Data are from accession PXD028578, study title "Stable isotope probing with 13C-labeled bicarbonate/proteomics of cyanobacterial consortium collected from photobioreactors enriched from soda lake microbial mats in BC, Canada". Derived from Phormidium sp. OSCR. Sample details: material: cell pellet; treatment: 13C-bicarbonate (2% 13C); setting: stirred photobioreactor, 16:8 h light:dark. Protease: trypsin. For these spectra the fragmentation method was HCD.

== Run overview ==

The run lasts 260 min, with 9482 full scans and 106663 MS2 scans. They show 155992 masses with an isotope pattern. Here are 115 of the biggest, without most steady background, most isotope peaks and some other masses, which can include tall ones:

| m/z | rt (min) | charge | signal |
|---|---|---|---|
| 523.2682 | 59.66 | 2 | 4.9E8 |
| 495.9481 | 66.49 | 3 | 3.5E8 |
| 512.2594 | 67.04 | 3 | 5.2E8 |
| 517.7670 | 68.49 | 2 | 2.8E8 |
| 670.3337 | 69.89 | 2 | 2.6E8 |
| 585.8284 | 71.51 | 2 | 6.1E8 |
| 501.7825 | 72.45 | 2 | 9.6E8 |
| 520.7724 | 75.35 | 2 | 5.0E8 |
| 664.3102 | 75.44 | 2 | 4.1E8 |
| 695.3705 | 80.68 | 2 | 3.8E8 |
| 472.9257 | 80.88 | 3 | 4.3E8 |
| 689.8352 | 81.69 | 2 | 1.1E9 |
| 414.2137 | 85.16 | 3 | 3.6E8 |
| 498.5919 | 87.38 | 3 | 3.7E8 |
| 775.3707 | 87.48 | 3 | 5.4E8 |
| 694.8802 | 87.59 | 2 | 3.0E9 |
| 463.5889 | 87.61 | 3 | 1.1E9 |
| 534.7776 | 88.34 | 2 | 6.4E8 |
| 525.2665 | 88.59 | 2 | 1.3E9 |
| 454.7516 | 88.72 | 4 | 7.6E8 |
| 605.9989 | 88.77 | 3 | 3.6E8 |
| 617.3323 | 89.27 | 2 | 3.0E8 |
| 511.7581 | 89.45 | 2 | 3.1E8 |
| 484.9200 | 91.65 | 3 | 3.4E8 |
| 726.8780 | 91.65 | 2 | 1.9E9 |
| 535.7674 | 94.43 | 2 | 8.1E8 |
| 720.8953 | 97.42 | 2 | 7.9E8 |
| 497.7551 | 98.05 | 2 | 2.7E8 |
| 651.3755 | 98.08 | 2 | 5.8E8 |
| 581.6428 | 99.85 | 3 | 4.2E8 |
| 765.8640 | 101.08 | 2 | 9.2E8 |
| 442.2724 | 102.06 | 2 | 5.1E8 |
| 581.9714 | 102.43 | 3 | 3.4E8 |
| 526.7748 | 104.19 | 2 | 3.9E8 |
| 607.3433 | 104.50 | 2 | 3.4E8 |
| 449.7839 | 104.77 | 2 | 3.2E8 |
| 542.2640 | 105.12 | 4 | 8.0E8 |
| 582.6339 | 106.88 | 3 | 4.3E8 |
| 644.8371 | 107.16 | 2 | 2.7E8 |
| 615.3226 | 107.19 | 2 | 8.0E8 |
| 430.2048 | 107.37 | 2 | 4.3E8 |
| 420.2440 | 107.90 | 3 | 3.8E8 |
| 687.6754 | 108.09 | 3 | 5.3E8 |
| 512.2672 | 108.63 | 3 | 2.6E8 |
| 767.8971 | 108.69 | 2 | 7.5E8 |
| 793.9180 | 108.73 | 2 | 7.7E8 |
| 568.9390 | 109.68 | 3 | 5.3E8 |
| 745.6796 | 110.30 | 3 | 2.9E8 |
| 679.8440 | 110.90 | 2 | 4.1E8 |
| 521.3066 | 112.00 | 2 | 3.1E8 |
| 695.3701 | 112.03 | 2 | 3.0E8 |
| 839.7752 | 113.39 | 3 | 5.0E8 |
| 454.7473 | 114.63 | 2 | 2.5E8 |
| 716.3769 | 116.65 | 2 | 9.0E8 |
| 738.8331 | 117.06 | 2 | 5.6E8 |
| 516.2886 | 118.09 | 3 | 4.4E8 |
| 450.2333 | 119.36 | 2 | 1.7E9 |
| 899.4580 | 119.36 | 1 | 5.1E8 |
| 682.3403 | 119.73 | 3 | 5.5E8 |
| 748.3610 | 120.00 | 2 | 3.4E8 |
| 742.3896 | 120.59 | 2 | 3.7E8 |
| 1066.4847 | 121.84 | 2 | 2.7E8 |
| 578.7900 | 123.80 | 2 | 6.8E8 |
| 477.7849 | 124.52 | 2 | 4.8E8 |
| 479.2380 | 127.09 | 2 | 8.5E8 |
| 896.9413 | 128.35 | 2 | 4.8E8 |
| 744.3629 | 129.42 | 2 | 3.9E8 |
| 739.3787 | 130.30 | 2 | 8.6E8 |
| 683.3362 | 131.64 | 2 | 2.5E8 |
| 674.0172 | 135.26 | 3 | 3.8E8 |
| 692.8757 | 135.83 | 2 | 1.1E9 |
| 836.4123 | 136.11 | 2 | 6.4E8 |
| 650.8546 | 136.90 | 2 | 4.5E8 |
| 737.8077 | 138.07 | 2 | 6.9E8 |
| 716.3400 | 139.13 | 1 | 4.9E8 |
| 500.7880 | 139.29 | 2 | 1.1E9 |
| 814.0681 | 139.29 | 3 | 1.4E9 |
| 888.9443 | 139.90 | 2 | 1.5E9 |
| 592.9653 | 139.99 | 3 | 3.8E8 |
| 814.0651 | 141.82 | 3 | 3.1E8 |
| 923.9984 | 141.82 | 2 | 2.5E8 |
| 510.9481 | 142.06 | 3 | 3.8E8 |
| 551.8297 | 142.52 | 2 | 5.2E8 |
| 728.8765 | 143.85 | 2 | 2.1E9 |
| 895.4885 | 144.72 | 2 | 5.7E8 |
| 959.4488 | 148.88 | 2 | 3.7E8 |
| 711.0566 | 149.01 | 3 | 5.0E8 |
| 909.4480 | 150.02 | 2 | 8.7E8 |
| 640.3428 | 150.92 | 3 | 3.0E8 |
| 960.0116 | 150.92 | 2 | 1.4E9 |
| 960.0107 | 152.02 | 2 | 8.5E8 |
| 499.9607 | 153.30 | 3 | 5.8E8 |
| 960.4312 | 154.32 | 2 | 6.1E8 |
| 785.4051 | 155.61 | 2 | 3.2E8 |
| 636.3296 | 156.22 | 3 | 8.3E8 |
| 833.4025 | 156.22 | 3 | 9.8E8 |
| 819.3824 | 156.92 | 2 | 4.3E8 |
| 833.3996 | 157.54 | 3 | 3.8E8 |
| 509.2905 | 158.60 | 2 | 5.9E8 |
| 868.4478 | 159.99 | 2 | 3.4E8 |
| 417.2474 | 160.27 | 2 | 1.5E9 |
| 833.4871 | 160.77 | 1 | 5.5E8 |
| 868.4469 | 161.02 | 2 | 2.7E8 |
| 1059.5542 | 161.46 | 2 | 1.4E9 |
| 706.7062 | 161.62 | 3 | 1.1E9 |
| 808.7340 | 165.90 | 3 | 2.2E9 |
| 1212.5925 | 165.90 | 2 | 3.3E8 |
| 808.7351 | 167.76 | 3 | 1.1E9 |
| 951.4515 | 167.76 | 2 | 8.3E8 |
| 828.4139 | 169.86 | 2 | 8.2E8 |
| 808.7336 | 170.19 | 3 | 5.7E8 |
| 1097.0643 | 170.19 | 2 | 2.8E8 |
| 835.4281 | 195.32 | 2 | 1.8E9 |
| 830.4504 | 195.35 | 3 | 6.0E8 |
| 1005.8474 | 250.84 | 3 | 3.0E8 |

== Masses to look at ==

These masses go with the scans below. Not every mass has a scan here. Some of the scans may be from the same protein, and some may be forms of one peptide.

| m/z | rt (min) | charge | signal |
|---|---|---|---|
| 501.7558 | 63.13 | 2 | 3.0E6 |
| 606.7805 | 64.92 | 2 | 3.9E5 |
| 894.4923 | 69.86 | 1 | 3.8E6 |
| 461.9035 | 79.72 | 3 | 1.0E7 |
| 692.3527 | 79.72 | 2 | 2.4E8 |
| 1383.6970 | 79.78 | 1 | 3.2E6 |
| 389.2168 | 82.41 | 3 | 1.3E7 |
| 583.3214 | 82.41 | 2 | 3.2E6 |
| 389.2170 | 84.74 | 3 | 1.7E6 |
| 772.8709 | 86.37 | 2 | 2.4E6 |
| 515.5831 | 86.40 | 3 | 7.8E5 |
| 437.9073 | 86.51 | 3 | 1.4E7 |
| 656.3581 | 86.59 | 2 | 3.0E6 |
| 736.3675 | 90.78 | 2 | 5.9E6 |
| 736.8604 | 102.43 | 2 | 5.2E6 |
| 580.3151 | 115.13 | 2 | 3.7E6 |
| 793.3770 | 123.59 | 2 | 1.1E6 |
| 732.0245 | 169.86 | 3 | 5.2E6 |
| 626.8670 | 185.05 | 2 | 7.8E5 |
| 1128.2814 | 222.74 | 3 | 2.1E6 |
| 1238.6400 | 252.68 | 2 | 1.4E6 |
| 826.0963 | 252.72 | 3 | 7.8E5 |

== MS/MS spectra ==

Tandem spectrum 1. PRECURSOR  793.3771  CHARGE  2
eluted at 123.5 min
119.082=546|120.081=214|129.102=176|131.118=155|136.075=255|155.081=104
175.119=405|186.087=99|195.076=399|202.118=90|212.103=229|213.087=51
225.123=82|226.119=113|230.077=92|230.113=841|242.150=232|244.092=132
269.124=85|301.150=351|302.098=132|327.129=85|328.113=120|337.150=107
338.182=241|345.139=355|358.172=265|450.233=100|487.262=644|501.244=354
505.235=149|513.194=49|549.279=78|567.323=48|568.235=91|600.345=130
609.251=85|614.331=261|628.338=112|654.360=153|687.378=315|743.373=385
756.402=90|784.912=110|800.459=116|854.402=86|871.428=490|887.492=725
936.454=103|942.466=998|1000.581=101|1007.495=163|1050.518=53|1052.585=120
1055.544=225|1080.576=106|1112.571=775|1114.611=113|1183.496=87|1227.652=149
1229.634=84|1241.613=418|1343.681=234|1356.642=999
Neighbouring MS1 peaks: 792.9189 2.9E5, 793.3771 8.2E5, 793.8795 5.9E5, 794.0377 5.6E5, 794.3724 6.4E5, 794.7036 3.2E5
Leading candidate: TQDEGLAQELYYR
Confidence: 99%
What each peak is: 1356.642 y11; 942.466 y7; 230.113 b2; 1112.571 y9; 871.428 y6; 1241.613 y10; 175.119 y1; 743.373 y5; 345.139 b3; 501.244 y3; 614.331 y4; 136.075 imm(Y); 338.182 y2; 242.150 internal GLA; 212.103 b2-H2O; 1055.544 y8; 302.098 internal DEG; 244.092 internal QD; 328.113 b3-NH3; 202.118 a2; 854.402 y6-NH3; 327.129 b3-H2O; 213.087 b2-NH3; 513.194 b5-H2O

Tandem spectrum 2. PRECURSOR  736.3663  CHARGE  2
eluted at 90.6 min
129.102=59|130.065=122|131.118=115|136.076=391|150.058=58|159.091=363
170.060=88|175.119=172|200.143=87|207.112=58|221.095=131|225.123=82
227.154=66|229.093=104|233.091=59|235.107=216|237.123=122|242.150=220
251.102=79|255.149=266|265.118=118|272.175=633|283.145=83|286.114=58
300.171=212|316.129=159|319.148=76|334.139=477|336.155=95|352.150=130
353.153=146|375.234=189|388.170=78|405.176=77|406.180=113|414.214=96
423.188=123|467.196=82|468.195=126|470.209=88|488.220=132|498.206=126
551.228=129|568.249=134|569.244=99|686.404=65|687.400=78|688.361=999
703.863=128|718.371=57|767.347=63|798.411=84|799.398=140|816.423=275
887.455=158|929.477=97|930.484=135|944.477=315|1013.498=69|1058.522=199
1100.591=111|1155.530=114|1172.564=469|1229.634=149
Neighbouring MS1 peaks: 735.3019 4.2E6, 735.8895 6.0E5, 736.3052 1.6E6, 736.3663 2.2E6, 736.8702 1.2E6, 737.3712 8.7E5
Leading candidate: WLNNGAQPTDTVR
Confidence: 99%
What each peak is: 688.361 y6; 272.175 a2; 1172.564 y11; 159.091 imm(W); 944.477 y9; 816.423 y7; 300.171 b2; 1058.522 y10; 375.234 y3; 175.119 y1; 887.455 y8; 799.398 y7-NH3; 568.249 b5-NH3; 1155.530 y11-NH3; 229.093 internal NN; 414.214 b3; 798.411 y7-H2O; 767.347 b7-NH3; 286.114 internal NNG

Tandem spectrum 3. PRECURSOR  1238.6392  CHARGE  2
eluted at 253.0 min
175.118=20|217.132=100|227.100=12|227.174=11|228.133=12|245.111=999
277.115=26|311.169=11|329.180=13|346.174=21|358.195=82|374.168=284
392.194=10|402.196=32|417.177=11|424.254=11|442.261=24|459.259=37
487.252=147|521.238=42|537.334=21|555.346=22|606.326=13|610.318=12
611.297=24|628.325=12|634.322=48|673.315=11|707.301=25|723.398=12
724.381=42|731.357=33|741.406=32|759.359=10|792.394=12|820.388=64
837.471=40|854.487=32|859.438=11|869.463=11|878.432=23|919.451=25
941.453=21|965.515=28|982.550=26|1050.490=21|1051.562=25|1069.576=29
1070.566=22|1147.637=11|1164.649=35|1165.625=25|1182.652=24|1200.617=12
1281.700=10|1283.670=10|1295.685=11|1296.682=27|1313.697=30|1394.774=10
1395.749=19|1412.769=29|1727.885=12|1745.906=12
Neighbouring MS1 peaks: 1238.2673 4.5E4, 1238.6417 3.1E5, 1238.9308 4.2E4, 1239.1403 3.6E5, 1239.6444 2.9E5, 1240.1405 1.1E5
Leading candidate: ILNTLGELQSLMVGEFPFEIPE
Confidence: 99%
What each peak is: 245.111 y2; 374.168 internal EFP; 487.252 internal PFEI; 358.195 y3; 521.238 internal EFPF; 724.381 b7-NH3; 837.471 b8-NH3; 1164.649 b11-H2O; 731.357 y6; 741.406 b7; 854.487 b8; 1313.697 b12; 1069.576 b10; 1412.769 b13; 965.515 b9-NH3; 1296.682 b12-NH3; 277.115 internal EF; 982.550 b9; 1051.562 b10-H2O; 1165.625 b11-NH3; 442.261 b4; 1182.652 b11; 878.432 y7; 555.346 b5; 537.334 b5-H2O; 1395.749 b13-NH3; 329.180 internal LNT; 227.100 y2-H2O; 723.398 b7-H2O; 1745.906 b16; 228.133 internal LN; 1727.885 b16-H2O; 1295.685 b12-H2O; 311.169 internal LNT-H2O; 424.254 b4-H2O; 227.174 b2; 417.177 internal MVGE; 1394.774 b13-H2O; 392.194 internal FPF

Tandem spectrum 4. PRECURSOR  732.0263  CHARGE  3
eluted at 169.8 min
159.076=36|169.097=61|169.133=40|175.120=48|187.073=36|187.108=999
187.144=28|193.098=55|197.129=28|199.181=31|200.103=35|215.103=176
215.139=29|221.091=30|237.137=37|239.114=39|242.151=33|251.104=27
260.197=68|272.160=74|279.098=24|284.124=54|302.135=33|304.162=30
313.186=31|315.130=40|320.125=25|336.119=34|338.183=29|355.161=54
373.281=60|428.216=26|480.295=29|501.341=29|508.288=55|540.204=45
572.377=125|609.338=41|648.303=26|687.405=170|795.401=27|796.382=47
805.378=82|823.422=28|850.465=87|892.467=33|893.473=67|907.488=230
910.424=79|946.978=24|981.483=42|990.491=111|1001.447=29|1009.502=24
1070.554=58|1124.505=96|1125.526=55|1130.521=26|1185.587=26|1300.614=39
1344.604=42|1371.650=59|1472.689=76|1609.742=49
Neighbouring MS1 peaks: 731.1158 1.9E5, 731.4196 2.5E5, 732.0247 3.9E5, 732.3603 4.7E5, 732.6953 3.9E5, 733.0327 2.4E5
Leading candidate: DVSALVHTADDYGYDAQLLK
Confidence: 99%
What each peak is: 187.108 a2; 907.488 y8; 215.103 b2; 687.405 y6; 572.377 y5; 990.491 y18 2+; 850.465 y7; 805.378 y14 2+; 1472.689 y13; 272.160 internal SAL; 260.197 y2; 373.281 y3; 1371.650 y12; 1070.554 y9; 193.098 internal YG-CO; 284.124 b3-H2O; 355.161 b4-H2O; 1609.742 y14; 796.382 y14-H2O 2+; 981.483 y18-H2O 2+; 1344.604 b13; 315.130 internal DAQ; 1300.614 y11; 239.114 internal HT; 237.137 internal VH; 159.076 internal SA; 187.073 internal AD; 200.103 internal AQ; 336.119 internal DYG; 242.151 internal QL; 302.135 b3; 313.186 internal AQL; 221.091 internal YG; 501.341 y4; 338.183 internal VHT; 823.422 b8; 187.144 y3 2+; 251.104 internal DY-CO; 1185.587 y10; 428.216 internal DAQL; 1009.502 b10; 279.098 internal DY; 946.978 y17 2+

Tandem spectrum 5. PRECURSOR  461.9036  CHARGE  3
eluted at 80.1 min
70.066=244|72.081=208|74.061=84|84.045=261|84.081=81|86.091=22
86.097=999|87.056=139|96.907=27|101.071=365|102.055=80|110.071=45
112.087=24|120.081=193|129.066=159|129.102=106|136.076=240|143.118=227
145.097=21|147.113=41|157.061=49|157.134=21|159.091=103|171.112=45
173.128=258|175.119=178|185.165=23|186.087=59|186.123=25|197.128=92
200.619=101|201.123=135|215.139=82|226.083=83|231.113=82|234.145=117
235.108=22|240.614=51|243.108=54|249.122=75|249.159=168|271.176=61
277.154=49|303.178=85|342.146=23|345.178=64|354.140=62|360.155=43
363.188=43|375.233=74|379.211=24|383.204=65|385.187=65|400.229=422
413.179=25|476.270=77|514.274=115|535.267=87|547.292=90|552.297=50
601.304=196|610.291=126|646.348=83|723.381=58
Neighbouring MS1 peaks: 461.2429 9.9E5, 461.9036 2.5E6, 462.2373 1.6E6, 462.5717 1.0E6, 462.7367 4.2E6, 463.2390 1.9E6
Leading candidate: GAGIENQLSNPGAR
Confidence: 99%
What each peak is: 86.097 imm(L/I); 400.229 y4; 101.071 a2; 84.045 imm(E-H2O); 173.128 internal LS-CO; 70.066 imm(P); 143.118 internal GI-CO; 601.304 y6; 175.119 y1; 129.066 b2; 87.056 imm(N); 201.123 internal LS; 514.274 y5; 200.619 y4 2+; 303.178 y3; 102.055 imm(E); 383.204 y4-NH3; 186.087 b3; 243.108 internal NQ; 171.112 internal GI; 112.087 imm(R-NH3)

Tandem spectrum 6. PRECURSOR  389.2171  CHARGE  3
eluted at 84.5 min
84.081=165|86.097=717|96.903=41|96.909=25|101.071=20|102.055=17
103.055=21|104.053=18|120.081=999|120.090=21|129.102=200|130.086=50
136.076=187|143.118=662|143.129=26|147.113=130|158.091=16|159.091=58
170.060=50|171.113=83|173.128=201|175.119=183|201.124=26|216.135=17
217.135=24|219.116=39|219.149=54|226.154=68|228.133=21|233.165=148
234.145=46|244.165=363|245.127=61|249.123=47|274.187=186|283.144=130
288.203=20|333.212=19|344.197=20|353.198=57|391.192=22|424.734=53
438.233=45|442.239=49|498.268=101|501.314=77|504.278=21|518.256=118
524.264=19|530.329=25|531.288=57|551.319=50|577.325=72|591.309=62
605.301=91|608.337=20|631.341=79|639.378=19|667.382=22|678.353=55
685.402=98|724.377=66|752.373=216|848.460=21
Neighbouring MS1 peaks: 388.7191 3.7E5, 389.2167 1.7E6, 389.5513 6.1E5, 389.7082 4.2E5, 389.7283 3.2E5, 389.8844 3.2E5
Leading candidate: GLFYGRVEPK
Confidence: 98%
What each peak is: 120.081 imm(F); 86.097 imm(L/I); 143.118 a2; 244.165 y2; 129.102 y1-H2O; 136.076 imm(Y); 84.081 imm(K-NH3); 147.113 y1; 498.268 y8 2+; 685.402 y6; 171.113 b2; 226.154 y2-H2O; 424.734 y7 2+; 130.086 y1-NH3; 442.239 internal GRVE; 667.382 y6-H2O; 848.460 y7; 524.264 internal FYGR; 102.055 imm(E)

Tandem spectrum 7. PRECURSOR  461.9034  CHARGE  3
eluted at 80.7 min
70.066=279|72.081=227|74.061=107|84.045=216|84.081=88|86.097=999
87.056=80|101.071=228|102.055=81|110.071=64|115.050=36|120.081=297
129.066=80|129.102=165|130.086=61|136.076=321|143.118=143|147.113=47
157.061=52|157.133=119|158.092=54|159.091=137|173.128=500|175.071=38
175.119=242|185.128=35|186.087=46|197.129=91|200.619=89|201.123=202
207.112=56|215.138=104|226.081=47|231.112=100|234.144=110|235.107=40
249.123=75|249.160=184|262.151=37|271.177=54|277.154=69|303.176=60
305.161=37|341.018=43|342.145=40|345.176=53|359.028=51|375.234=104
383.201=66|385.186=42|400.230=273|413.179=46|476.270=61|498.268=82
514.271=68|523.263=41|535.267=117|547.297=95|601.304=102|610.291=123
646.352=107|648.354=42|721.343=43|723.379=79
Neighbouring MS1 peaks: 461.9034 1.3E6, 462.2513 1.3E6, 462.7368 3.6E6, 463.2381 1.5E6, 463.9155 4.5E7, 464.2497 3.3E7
The same precursor as scan 5. Recurring here: that scan's b2, b3, y1, y3, y4, y4 2+, y5 and y6.
Leading candidate: GAGIENQLSNPGAR
Confidence: 99%
What each peak is: 86.097 imm(L/I); 70.066 imm(P); 400.230 y4; 175.119 y1; 101.071 a2; 84.045 imm(E-H2O); 601.304 y6; 200.619 y4 2+; 102.055 imm(E); 87.056 imm(N); 129.066 b2; 514.271 y5; 383.201 y4-NH3; 303.176 y3; 158.092 a3; 186.087 b3

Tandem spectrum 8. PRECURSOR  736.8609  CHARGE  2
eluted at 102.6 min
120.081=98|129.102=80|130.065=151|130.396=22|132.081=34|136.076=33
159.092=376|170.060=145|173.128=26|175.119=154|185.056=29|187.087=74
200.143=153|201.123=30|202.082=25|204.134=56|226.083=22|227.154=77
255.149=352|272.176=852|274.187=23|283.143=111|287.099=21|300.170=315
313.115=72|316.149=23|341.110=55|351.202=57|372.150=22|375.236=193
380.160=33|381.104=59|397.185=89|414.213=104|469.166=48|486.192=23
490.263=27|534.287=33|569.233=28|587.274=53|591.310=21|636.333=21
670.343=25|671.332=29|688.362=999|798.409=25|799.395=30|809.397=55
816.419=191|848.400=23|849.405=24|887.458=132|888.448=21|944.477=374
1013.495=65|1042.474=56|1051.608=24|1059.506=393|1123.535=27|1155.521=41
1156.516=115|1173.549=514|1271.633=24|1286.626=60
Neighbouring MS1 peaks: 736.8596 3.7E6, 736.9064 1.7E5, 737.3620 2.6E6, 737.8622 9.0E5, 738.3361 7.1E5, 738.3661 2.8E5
Relative to scan 2, this peptide measures about 0.99 Da heavier. The peaks in common include scan 2's b2, b3, y1, y3, y6, y7, y8 and y9. Moved by the same mass: that scan's y10 to 1059.506, y11 to 1173.549.
Leading candidate: WLNN(deam)GAQPTDTVR
Confidence: 99%
What each peak is: 688.362 y6; 272.176 a2; 1173.549 y11; 1059.506 y10; 159.092 imm(W); 944.477 y9; 300.170 b2; 375.236 y3; 816.419 y7; 175.119 y1; 887.458 y8; 1156.516 y11-NH3; 414.213 b3; 397.185 b3-NH3; 1286.626 y12; 1042.474 y10-NH3; 587.274 y11 2+; 201.123 internal TV; 799.395 y7-NH3; 671.332 y6-NH3; 569.233 b5-NH3; 490.263 y4; 173.128 internal TV-CO; 798.409 y7-H2O; 316.149 internal DTV; 274.187 y2; 372.150 internal N(deam)GAQ; 287.099 internal NN(deam)G; 591.310 y5

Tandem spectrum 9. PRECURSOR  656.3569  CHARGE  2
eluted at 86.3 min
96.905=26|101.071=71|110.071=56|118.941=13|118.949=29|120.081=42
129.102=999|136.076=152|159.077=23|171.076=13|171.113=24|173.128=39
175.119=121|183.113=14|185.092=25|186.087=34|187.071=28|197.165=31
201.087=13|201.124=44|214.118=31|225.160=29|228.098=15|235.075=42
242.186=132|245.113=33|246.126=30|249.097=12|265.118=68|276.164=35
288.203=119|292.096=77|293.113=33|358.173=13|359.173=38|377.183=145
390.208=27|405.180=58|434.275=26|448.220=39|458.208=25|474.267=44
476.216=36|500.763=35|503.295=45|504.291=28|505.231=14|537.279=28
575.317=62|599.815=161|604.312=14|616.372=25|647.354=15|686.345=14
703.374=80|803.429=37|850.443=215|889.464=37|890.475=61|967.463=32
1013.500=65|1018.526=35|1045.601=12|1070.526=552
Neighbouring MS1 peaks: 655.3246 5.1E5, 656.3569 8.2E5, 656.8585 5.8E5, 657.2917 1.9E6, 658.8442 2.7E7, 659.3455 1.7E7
Leading candidate: LKGYFQTGELR
Confidence: 99%
What each peak is: 1070.526 y9; 850.443 y7; 599.815 y10 2+; 136.076 imm(Y); 377.183 internal FQT; 242.186 b2; 175.119 y1; 288.203 y2; 703.374 y6; 101.071 imm(Q); 1013.500 y8; 575.317 y5; 474.267 y4; 120.081 imm(F); 359.173 internal FQT-H2O; 225.160 b2-NH3; 187.071 internal GE; 159.077 internal TG; 647.354 parent-H2O 2+; 686.345 y6-NH3

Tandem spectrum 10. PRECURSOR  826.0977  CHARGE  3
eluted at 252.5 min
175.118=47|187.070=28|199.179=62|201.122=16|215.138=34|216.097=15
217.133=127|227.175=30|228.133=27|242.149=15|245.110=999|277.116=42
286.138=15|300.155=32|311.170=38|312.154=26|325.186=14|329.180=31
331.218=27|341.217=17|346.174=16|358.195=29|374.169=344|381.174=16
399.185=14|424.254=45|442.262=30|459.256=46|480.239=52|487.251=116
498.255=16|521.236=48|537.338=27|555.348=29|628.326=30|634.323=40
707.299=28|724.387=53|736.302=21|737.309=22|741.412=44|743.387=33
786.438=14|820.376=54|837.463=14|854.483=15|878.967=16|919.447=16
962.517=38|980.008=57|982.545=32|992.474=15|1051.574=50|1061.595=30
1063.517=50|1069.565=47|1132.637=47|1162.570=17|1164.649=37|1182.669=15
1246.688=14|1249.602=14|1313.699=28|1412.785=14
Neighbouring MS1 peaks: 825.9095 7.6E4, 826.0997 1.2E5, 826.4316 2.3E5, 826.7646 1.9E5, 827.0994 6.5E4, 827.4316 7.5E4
The same neutral mass as scan 3, in a different charge state. Shared peaks include that scan's b7, b8, b9, b11, b12, b13, y2 and y3.
Leading candidate: ILNTLGELQSLMVGEFPFEIPE
Confidence: 99%
What each peak is: 245.110 y2; 374.169 internal EFP; 487.251 internal PFEI; 199.179 a2; 724.387 b7-NH3; 1051.574 b10-H2O; 521.236 internal EFPF; 424.254 b4-H2O; 741.412 b7; 277.116 internal EF; 311.170 internal LNT-H2O; 1164.649 b11-H2O; 215.138 internal TL; 982.545 b9; 300.155 internal LGE; 329.180 internal LNT; 442.262 b4; 227.175 b2; 358.195 y3; 555.348 b5; 187.070 internal GE; 1313.699 b12; 537.338 b5-H2O; 228.133 internal LN; 341.217 b3; 201.122 internal SL; 854.483 b8; 1182.669 b11; 216.097 internal NT; 286.138 internal VGE; 242.149 internal LQ; 1412.785 b13; 837.463 b8-NH3

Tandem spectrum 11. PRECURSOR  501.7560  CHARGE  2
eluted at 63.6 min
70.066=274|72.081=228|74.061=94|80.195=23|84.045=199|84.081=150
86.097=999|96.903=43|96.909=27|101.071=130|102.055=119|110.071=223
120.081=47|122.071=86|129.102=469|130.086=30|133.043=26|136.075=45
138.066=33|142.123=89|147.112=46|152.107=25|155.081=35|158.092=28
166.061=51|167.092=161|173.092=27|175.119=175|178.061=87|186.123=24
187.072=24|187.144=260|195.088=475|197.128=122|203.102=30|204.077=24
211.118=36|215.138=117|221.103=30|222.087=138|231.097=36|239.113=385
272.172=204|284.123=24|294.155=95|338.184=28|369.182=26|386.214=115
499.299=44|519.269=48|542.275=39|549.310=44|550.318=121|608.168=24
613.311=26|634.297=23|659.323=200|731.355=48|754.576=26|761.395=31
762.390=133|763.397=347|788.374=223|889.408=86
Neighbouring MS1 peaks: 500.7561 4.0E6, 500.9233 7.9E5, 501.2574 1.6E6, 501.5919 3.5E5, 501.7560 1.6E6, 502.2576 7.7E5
Leading candidate: ITEC(cam)LNPR
Confidence: 99%
What each peak is: 86.097 imm(L/I); 70.066 imm(P); 187.144 a2; 788.374 y6; 272.172 y2; 659.323 y5; 84.045 imm(E-H2O); 175.119 y1; 197.128 b2-H2O; 102.055 imm(E); 215.138 b2; 386.214 y3; 74.061 imm(T); 889.408 y7; 499.299 y4; 158.092 y1-NH3; 133.043 imm(C(cam)); 369.182 y3-NH3

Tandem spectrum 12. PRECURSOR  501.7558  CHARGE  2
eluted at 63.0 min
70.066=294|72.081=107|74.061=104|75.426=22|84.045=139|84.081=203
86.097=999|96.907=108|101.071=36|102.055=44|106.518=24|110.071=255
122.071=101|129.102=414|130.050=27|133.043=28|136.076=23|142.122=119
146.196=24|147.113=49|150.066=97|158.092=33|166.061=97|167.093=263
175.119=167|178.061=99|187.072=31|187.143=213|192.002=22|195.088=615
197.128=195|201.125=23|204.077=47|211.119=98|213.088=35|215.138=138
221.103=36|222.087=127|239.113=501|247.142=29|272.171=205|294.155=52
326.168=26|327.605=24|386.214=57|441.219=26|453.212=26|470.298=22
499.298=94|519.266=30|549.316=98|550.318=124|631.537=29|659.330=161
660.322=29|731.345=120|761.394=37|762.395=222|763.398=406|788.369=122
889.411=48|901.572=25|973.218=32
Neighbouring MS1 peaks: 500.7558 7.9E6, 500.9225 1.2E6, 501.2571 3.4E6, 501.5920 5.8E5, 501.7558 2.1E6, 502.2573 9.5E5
Same precursor as scan 11. The peaks in common include scan 11's b2, y1, y2, y3, y4, y5, y6 and y7.
Leading candidate: ITEC(cam)LNPR
Confidence: 99%
What each peak is: 86.097 imm(L/I); 70.066 imm(P); 187.143 a2; 272.171 y2; 197.128 b2-H2O; 175.119 y1; 659.330 y5; 84.045 imm(E-H2O); 215.138 b2; 788.369 y6; 731.345 b6; 74.061 imm(T); 499.298 y4; 386.214 y3; 889.411 y7; 102.055 imm(E); 158.092 y1-NH3; 133.043 imm(C(cam)); 326.168 b3-H2O

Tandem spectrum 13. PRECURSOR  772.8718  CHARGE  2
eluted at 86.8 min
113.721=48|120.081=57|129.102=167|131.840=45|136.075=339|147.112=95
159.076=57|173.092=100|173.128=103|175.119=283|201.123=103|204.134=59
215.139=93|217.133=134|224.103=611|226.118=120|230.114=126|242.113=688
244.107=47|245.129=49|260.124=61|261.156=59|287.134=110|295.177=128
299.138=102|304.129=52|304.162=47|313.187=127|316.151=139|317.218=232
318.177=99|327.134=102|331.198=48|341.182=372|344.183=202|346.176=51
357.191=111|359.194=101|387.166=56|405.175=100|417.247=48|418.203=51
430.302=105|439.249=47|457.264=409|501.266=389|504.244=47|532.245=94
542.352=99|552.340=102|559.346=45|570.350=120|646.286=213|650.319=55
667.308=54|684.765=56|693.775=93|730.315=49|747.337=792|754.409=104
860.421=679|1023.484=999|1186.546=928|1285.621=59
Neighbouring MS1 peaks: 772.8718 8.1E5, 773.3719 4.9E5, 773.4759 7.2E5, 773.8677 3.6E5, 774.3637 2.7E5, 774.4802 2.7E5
Leading candidate: GTTVYYITNNNER
Confidence: 99%
What each peak is: 1023.484 y8; 1186.546 y9; 747.337 y6; 242.113 b3-H2O; 860.421 y7; 341.182 b4-H2O; 136.075 imm(Y); 175.119 y1; 646.286 y5; 287.134 y2-NH3; 201.123 internal TV; 173.128 internal TV-CO; 327.134 internal YY; 299.138 internal YY-CO; 359.194 b4; 532.245 y4; 215.139 internal IT; 260.124 b3; 1285.621 y10; 159.076 b2; 667.308 b6-H2O; 418.203 y3; 730.315 y6-NH3; 331.198 a4; 304.162 y2; 504.244 b5-H2O

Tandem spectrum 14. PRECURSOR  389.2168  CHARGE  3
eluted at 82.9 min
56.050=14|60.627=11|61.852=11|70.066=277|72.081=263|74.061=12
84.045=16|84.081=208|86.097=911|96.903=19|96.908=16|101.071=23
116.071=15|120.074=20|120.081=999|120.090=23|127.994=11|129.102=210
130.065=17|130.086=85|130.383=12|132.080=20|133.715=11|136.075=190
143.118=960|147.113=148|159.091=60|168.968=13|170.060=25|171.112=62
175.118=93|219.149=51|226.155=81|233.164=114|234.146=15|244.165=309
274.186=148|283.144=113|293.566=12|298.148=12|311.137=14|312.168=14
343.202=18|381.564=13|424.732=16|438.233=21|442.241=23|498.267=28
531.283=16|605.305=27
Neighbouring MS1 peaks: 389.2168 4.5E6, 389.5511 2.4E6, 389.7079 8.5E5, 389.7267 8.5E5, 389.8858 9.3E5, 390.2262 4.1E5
The same precursor as scan 6, but 2 min earlier. Recurring here: scan 6's b2, y1, y2, y7 2+ and y8 2+.
Leading candidate: GLFYGRVEPK
Confidence: 95%
What each peak is: 120.081 imm(F); 143.118 a2; 86.097 imm(L/I); 244.165 y2; 70.066 imm(P); 72.081 imm(V); 129.102 y1-H2O; 84.081 imm(K-NH3); 136.075 imm(Y); 147.113 y1; 283.144 internal FY-CO; 130.086 y1-NH3; 226.155 y2-H2O; 171.112 b2; 498.267 y8 2+; 442.241 internal GRVE; 343.202 y6 2+; 424.732 y7 2+; 84.045 imm(E-H2O); 311.137 internal FY; 74.061 y1 2+

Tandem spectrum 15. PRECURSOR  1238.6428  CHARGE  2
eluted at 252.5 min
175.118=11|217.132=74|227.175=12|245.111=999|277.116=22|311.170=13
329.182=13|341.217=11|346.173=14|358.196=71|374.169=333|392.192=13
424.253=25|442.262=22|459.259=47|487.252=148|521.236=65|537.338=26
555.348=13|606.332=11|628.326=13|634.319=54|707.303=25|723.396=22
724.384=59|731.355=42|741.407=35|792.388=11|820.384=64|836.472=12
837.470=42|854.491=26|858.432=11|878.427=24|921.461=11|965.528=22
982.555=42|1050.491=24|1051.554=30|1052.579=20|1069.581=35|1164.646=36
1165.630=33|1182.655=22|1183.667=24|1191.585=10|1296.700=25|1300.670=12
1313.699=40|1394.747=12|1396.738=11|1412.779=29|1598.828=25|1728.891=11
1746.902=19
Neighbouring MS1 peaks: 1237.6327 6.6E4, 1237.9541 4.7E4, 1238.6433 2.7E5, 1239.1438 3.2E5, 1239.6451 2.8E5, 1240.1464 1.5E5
Same neutral mass as scan 10, in a different charge state and at about the same time. The peaks in common include scan 10's b7, b8, b9, b11, b12, b13, y2 and y3.
Leading candidate: ILNTLGELQSLMVGEFPFEIPE
Confidence: 99%
What each peak is: 245.111 y2; 374.169 internal EFP; 487.252 internal PFEI; 358.196 y3; 521.236 internal EFPF; 724.384 b7-NH3; 837.470 b8-NH3; 982.555 b9; 731.355 y6; 1313.699 b12; 1164.646 b11-H2O; 1069.581 b10; 741.407 b7; 1165.630 b11-NH3; 1051.554 b10-H2O; 1412.779 b13; 537.338 b5-H2O; 854.491 b8; 424.253 b4-H2O; 1296.700 b12-NH3; 1598.828 b15; 878.427 y7; 1183.667 b11 iso1; 277.116 internal EF; 1182.655 b11; 723.396 b7-H2O; 965.528 b9-NH3; 442.262 b4; 555.348 b5; 392.192 internal FPF; 329.182 internal LNT; 311.170 internal LNT-H2O; 227.175 b2; 1394.747 b13-H2O; 836.472 b8-H2O; 341.217 b3; 1728.891 b16-NH3

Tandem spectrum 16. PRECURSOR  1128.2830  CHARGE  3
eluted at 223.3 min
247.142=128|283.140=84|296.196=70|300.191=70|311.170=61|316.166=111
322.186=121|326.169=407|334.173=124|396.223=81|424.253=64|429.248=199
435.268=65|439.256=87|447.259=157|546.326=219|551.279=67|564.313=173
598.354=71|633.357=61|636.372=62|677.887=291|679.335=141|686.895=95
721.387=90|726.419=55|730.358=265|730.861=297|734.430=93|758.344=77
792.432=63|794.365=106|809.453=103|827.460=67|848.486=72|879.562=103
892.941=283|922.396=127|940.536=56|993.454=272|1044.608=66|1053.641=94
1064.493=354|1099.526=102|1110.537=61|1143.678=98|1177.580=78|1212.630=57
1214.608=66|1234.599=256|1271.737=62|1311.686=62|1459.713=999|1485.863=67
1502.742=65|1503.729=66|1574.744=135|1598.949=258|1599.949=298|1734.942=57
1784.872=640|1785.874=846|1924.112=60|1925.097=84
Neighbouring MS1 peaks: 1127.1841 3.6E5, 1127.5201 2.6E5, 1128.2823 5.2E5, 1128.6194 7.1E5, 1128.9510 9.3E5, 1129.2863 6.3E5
Leading candidate: FVSLVSSKPVVQTLLPLDPQGLAAQDDEIFR
Confidence: 99%
What each peak is: 1459.713 y13; 1785.874 y16 iso1; 1784.872 y16; 326.169 internal PLD; 1064.493 y9; 1599.949 b15 iso1; 730.861 y13 2+ iso1; 677.887 b13-H2O 2+; 892.941 y16 2+; 993.454 y8; 730.358 y13 2+; 1598.949 b15; 1234.599 y11; 546.326 b5; 429.248 b4-H2O; 564.313 y4; 447.259 b4; 679.335 y5; 1574.744 y14; 247.142 b2; 334.173 b3; 322.186 y2; 316.166 b3-H2O; 794.365 y6; 1143.678 b11; 686.895 b13 2+; 734.430 b14-H2O 2+; 439.256 internal LPLD; 283.140 internal PQG; 396.223 internal PQGL; 1177.580 y10; 848.486 b8; 296.196 internal PVV; 300.191 internal VSL; 1485.863 b14; 551.279 internal PLDPQ; 1044.608 b10; 435.268 y3; 424.253 internal PVVQ; 1271.737 b12; 636.372 b12 2+; 633.357 b6; 1924.112 b18

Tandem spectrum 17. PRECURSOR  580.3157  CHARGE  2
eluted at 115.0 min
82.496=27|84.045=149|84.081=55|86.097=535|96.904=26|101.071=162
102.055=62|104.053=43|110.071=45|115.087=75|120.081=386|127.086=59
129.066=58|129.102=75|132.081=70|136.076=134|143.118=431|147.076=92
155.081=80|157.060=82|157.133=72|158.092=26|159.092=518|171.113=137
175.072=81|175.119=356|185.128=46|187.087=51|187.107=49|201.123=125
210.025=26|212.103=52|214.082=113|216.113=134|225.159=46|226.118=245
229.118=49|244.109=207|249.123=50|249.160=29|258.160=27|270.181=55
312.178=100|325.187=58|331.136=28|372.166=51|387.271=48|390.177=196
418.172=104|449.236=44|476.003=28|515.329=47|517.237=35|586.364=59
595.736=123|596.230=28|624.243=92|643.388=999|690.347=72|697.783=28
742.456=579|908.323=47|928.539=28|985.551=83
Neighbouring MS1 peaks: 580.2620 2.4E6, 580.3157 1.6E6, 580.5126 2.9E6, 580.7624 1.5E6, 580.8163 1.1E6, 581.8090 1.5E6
Leading candidate: SSGWVGAQLVR
Confidence: 99%
What each peak is: 643.388 y6; 742.456 y7; 86.097 imm(L/I); 159.092 imm(W); 175.119 y1; 244.109 internal GW; 390.177 a4; 101.071 imm(Q); 84.045 imm(Q-NH3); 216.113 internal GW-CO; 214.082 b3-H2O; 418.172 b4; 147.076 a2; 985.551 y9; 157.060 b2-H2O; 175.072 b2; 586.364 y5; 129.066 internal GA; 387.271 y3; 515.329 y4; 517.237 b5; 928.539 y8; 158.092 y1-NH3

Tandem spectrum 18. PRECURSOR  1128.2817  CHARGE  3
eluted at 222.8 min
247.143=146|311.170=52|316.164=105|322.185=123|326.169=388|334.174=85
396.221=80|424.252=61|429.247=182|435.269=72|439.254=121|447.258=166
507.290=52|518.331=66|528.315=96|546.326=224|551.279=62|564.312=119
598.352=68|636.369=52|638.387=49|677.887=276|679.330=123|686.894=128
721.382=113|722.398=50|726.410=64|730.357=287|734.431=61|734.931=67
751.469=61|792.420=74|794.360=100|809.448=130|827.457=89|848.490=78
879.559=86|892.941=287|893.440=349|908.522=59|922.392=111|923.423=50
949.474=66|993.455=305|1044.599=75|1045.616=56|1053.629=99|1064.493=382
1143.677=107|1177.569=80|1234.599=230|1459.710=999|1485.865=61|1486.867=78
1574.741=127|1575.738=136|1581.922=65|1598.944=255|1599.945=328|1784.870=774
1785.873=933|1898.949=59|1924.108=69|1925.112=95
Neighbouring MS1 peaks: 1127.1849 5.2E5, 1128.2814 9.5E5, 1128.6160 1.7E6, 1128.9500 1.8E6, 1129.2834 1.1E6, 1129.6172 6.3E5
The same precursor as scan 16. The peaks in common include scan 16's y9, y10, y11, y13, y13 2+, y14, y16 and y16 2+.
Leading candidate: FVSLVSSKPVVQTLLPLDPQGLAAQDDEIFR
Confidence: 99%
What each peak is: 1459.710 y13; 1785.873 y16 iso1; 1784.870 y16; 326.169 internal PLD; 1064.493 y9; 893.440 y16 2+ iso1; 1599.945 b15 iso1; 993.455 y8; 892.941 y16 2+; 730.357 y13 2+; 677.887 b13-H2O 2+; 1598.944 b15; 1234.599 y11; 546.326 b5; 429.247 b4-H2O; 447.258 b4; 247.143 b2; 1575.738 y14 iso1; 686.894 b13 2+; 1574.741 y14; 322.185 y2; 679.330 y5; 439.254 internal LPLD; 564.312 y4; 1143.677 b11; 316.164 b3-H2O; 794.360 y6; 528.315 b5-H2O; 1925.112 b18 iso1; 334.174 b3; 1177.569 y10; 396.221 internal PQGL; 1486.867 b14 iso1; 848.490 b8; 1044.599 b10; 435.269 y3; 1924.108 b18; 734.931 b14-H2O 2+ iso1; 518.331 a5; 949.474 y17 2+; 1581.922 b15-NH3; 551.279 internal PLDPQ; 424.252 internal PVVQ; 734.431 b14-H2O 2+; 1485.865 b14; 636.369 b12 2+; 638.387 internal PVVQTL

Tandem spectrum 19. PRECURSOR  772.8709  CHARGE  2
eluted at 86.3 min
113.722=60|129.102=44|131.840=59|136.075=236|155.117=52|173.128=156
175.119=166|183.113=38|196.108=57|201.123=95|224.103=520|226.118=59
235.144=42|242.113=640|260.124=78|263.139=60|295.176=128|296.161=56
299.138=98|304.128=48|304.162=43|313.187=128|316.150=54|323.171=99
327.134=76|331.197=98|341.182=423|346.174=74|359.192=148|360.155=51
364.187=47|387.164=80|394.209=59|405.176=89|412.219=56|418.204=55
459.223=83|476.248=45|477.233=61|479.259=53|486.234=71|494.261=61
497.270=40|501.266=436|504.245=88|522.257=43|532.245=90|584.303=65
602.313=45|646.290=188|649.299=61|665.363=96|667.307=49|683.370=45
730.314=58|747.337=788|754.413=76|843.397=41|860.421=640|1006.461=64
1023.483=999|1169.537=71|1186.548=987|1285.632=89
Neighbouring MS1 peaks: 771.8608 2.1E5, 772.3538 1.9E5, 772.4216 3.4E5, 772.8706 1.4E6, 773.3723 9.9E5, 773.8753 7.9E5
The same precursor as scan 13. Shared peaks include scan 13's y2, y3, y4, y5, y6, y7, y8 and y9.
Leading candidate: GTTVYYITNNNER
Confidence: 99%
What each peak is: 1023.483 y8; 1186.548 y9; 747.337 y6; 242.113 b3-H2O; 860.421 y7; 341.182 b4-H2O; 136.075 imm(Y); 646.290 y5; 175.119 y1; 173.128 internal TV-CO; 359.192 b4; 299.138 internal YY-CO; 331.197 a4; 201.123 internal TV; 532.245 y4; 504.245 b5-H2O; 260.124 b3; 327.134 internal YY; 346.174 internal TVY-H2O; 1006.461 y8-NH3; 494.261 a5; 263.139 internal VY; 730.314 y6-NH3; 418.204 y3; 667.307 b6-H2O; 364.187 internal TVY; 304.162 y2; 522.257 b5; 235.144 internal VY-CO; 843.397 y7-NH3; 183.113 internal TV-H2O

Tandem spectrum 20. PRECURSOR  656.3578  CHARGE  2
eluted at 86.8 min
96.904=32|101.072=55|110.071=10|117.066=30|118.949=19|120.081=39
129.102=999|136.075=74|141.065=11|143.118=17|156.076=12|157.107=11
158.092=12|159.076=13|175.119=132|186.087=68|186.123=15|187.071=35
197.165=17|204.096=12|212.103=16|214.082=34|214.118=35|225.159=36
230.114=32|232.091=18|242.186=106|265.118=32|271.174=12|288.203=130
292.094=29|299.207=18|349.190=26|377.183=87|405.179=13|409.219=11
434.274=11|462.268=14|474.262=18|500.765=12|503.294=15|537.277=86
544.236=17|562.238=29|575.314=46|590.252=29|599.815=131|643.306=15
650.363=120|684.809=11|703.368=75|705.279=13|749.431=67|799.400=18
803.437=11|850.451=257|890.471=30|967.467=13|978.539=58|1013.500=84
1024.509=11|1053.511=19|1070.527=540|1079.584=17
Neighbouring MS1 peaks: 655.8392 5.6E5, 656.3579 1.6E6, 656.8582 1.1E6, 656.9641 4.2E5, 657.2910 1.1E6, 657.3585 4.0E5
Same precursor as scan 9. Shared peaks include scan 9's y1, y2, y4, y5, y6, y8, y9 and y10 2+.
Leading candidate: LKGYFQTGELR
Confidence: 99%
What each peak is: 1070.527 y9; 175.119 y1; 599.815 y10 2+; 288.203 y2; 242.186 b2; 377.183 internal FQT; 1013.500 y8; 703.368 y6; 136.075 imm(Y); 101.072 imm(Q); 575.314 y5; 120.081 imm(F); 225.159 b2-NH3; 187.071 internal GE; 230.114 internal QT; 474.262 y4; 299.207 b3; 212.103 internal QT-H2O; 186.123 internal KG; 462.268 b4; 159.076 internal TG; 158.092 y1-NH3; 271.174 y2-NH3; 1024.509 b9; 434.274 a4; 141.065 internal TG-H2O; 157.107 y1-H2O

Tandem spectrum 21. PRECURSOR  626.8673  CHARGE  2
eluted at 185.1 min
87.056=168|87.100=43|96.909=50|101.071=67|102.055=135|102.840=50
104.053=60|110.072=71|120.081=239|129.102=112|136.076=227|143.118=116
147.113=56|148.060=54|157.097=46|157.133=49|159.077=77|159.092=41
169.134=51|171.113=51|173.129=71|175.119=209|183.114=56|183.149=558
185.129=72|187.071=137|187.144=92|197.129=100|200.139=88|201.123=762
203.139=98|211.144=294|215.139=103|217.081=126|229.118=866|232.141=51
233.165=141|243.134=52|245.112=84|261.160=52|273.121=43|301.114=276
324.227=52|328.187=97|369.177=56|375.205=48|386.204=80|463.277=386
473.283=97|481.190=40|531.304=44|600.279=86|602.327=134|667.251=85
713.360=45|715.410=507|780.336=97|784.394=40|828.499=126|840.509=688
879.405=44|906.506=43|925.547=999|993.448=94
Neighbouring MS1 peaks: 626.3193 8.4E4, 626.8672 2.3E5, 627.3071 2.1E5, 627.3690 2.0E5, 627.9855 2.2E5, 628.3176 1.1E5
Leading candidate: DLVPILEQVAR
Confidence: 99%
What each peak is: 925.547 y8; 229.118 b2; 201.123 a2; 183.149 internal PI-CO; 715.410 y6; 463.277 y8 2+; 211.144 internal PI; 175.119 y1; 102.055 imm(E); 602.327 y5; 828.499 y7; 143.118 internal VA-CO; 215.139 internal LE-CO; 197.129 internal VP; 328.187 b3; 473.283 y4; 101.071 imm(Q); 243.134 internal LE; 324.227 internal PIL; 169.134 internal VP-CO; 171.113 internal VA

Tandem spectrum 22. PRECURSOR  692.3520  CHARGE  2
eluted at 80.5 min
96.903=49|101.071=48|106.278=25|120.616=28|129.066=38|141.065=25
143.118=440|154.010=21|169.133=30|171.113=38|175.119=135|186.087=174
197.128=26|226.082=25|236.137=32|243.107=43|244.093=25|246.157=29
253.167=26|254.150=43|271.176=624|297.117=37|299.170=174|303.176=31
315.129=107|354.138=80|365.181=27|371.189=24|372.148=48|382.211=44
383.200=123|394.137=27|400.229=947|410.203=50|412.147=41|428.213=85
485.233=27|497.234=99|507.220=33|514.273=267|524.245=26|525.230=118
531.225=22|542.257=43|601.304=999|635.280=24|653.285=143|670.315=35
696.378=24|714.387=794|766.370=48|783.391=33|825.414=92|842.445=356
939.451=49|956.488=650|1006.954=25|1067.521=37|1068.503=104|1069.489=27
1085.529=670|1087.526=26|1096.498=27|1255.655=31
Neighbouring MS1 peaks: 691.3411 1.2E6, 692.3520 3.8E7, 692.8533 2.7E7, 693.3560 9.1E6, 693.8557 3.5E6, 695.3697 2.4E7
The same neutral mass as scan 5, in a different charge state and at about the same time. Recurring here: scan 5's b2, b3, y1, y3, y4, y5 and y6.
Leading candidate: GAGIENQLSNPGAR
Confidence: 99%
What each peak is: 601.304 y6; 400.229 y4; 714.387 y7; 1085.529 y10; 956.488 y9; 271.176 a4; 143.118 internal GI-CO; 842.445 y8; 514.273 y5; 299.170 b4; 186.087 b3; 653.285 b7-NH3; 175.119 y1; 383.200 y4-NH3; 525.230 b6-NH3; 1068.503 y10-NH3; 825.414 y8-NH3; 428.213 b5; 354.138 internal ENQ-H2O; 410.203 b5-H2O; 766.370 b8-NH3; 101.071 a2; 372.148 internal ENQ; 542.257 b6; 243.107 internal NQ; 129.066 b2; 171.113 internal GI; 1067.521 y10-H2O; 670.315 b7; 783.391 b8; 303.176 y3; 246.157 y2; 485.233 internal IENQ; 524.245 b6-H2O; 226.082 internal EN-H2O; 244.093 internal EN; 696.378 y7-H2O; 371.189 internal AGIE

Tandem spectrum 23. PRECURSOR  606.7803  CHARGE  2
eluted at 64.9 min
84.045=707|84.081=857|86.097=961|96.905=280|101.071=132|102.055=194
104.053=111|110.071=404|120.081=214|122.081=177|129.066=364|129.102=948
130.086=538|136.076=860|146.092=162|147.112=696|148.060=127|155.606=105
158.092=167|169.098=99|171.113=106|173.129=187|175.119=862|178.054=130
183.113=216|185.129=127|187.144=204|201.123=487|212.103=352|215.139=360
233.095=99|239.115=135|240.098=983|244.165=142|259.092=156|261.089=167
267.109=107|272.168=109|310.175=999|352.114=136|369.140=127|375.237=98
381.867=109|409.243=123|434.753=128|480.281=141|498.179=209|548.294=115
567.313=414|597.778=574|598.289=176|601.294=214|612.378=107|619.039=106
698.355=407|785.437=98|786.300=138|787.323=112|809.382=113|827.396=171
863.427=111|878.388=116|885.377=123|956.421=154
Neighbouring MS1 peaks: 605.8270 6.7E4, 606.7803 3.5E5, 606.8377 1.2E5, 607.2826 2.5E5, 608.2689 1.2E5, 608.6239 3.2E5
Leading candidate: QQEEMSAVYK
Confidence: 99%
What each peak is: 310.175 y2; 240.098 b2-NH3; 129.102 y1-H2O; 136.076 imm(Y); 84.081 imm(K-NH3); 84.045 imm(E-H2O); 147.112 y1; 597.778 parent-H2O 2+; 130.086 y1-NH3; 567.313 y5; 698.355 y6; 498.179 b4-NH3; 102.055 imm(E); 827.396 y7; 480.281 y4; 786.300 b7-H2O; 239.115 b2-H2O; 101.071 a1; 369.140 b3-NH3; 409.243 y3; 885.377 b8-H2O; 809.382 y7-H2O; 104.053 imm(M)

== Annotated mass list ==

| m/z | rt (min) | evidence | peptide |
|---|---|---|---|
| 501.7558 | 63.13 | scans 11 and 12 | ITEC(cam)LNPR |
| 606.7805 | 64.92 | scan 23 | QQEEMSAVYK |
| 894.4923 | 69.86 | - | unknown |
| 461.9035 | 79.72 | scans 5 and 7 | GAGIENQLSNPGAR |
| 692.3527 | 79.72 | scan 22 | GAGIENQLSNPGAR |
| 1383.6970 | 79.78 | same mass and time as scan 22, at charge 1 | GAGIENQLSNPGAR |
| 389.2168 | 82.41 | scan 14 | GLFYGRVEPK |
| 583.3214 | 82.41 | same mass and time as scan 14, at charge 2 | GLFYGRVEPK |
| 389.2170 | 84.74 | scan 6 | GLFYGRVEPK |
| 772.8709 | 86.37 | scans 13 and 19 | GTTVYYITNNNER |
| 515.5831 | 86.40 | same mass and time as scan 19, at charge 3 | GTTVYYITNNNER |
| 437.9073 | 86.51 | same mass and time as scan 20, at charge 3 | LKGYFQTGELR |
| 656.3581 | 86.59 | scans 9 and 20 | LKGYFQTGELR |
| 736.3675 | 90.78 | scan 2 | WLNNGAQPTDTVR |
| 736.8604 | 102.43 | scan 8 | WLNN(deam)GAQPTDTVR |
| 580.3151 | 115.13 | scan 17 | SSGWVGAQLVR |
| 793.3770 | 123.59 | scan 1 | TQDEGLAQELYYR |
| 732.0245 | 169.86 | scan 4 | DVSALVHTADDYGYDAQLLK |
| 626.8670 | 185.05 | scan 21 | DLVPILEQVAR |
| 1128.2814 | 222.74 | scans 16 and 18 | FVSLVSSKPVVQTLLPLDPQGLAAQDDEIFR |
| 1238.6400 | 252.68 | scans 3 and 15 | ILNTLGELQSLMVGEFPFEIPE |
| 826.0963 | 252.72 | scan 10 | ILNTLGELQSLMVGEFPFEIPE |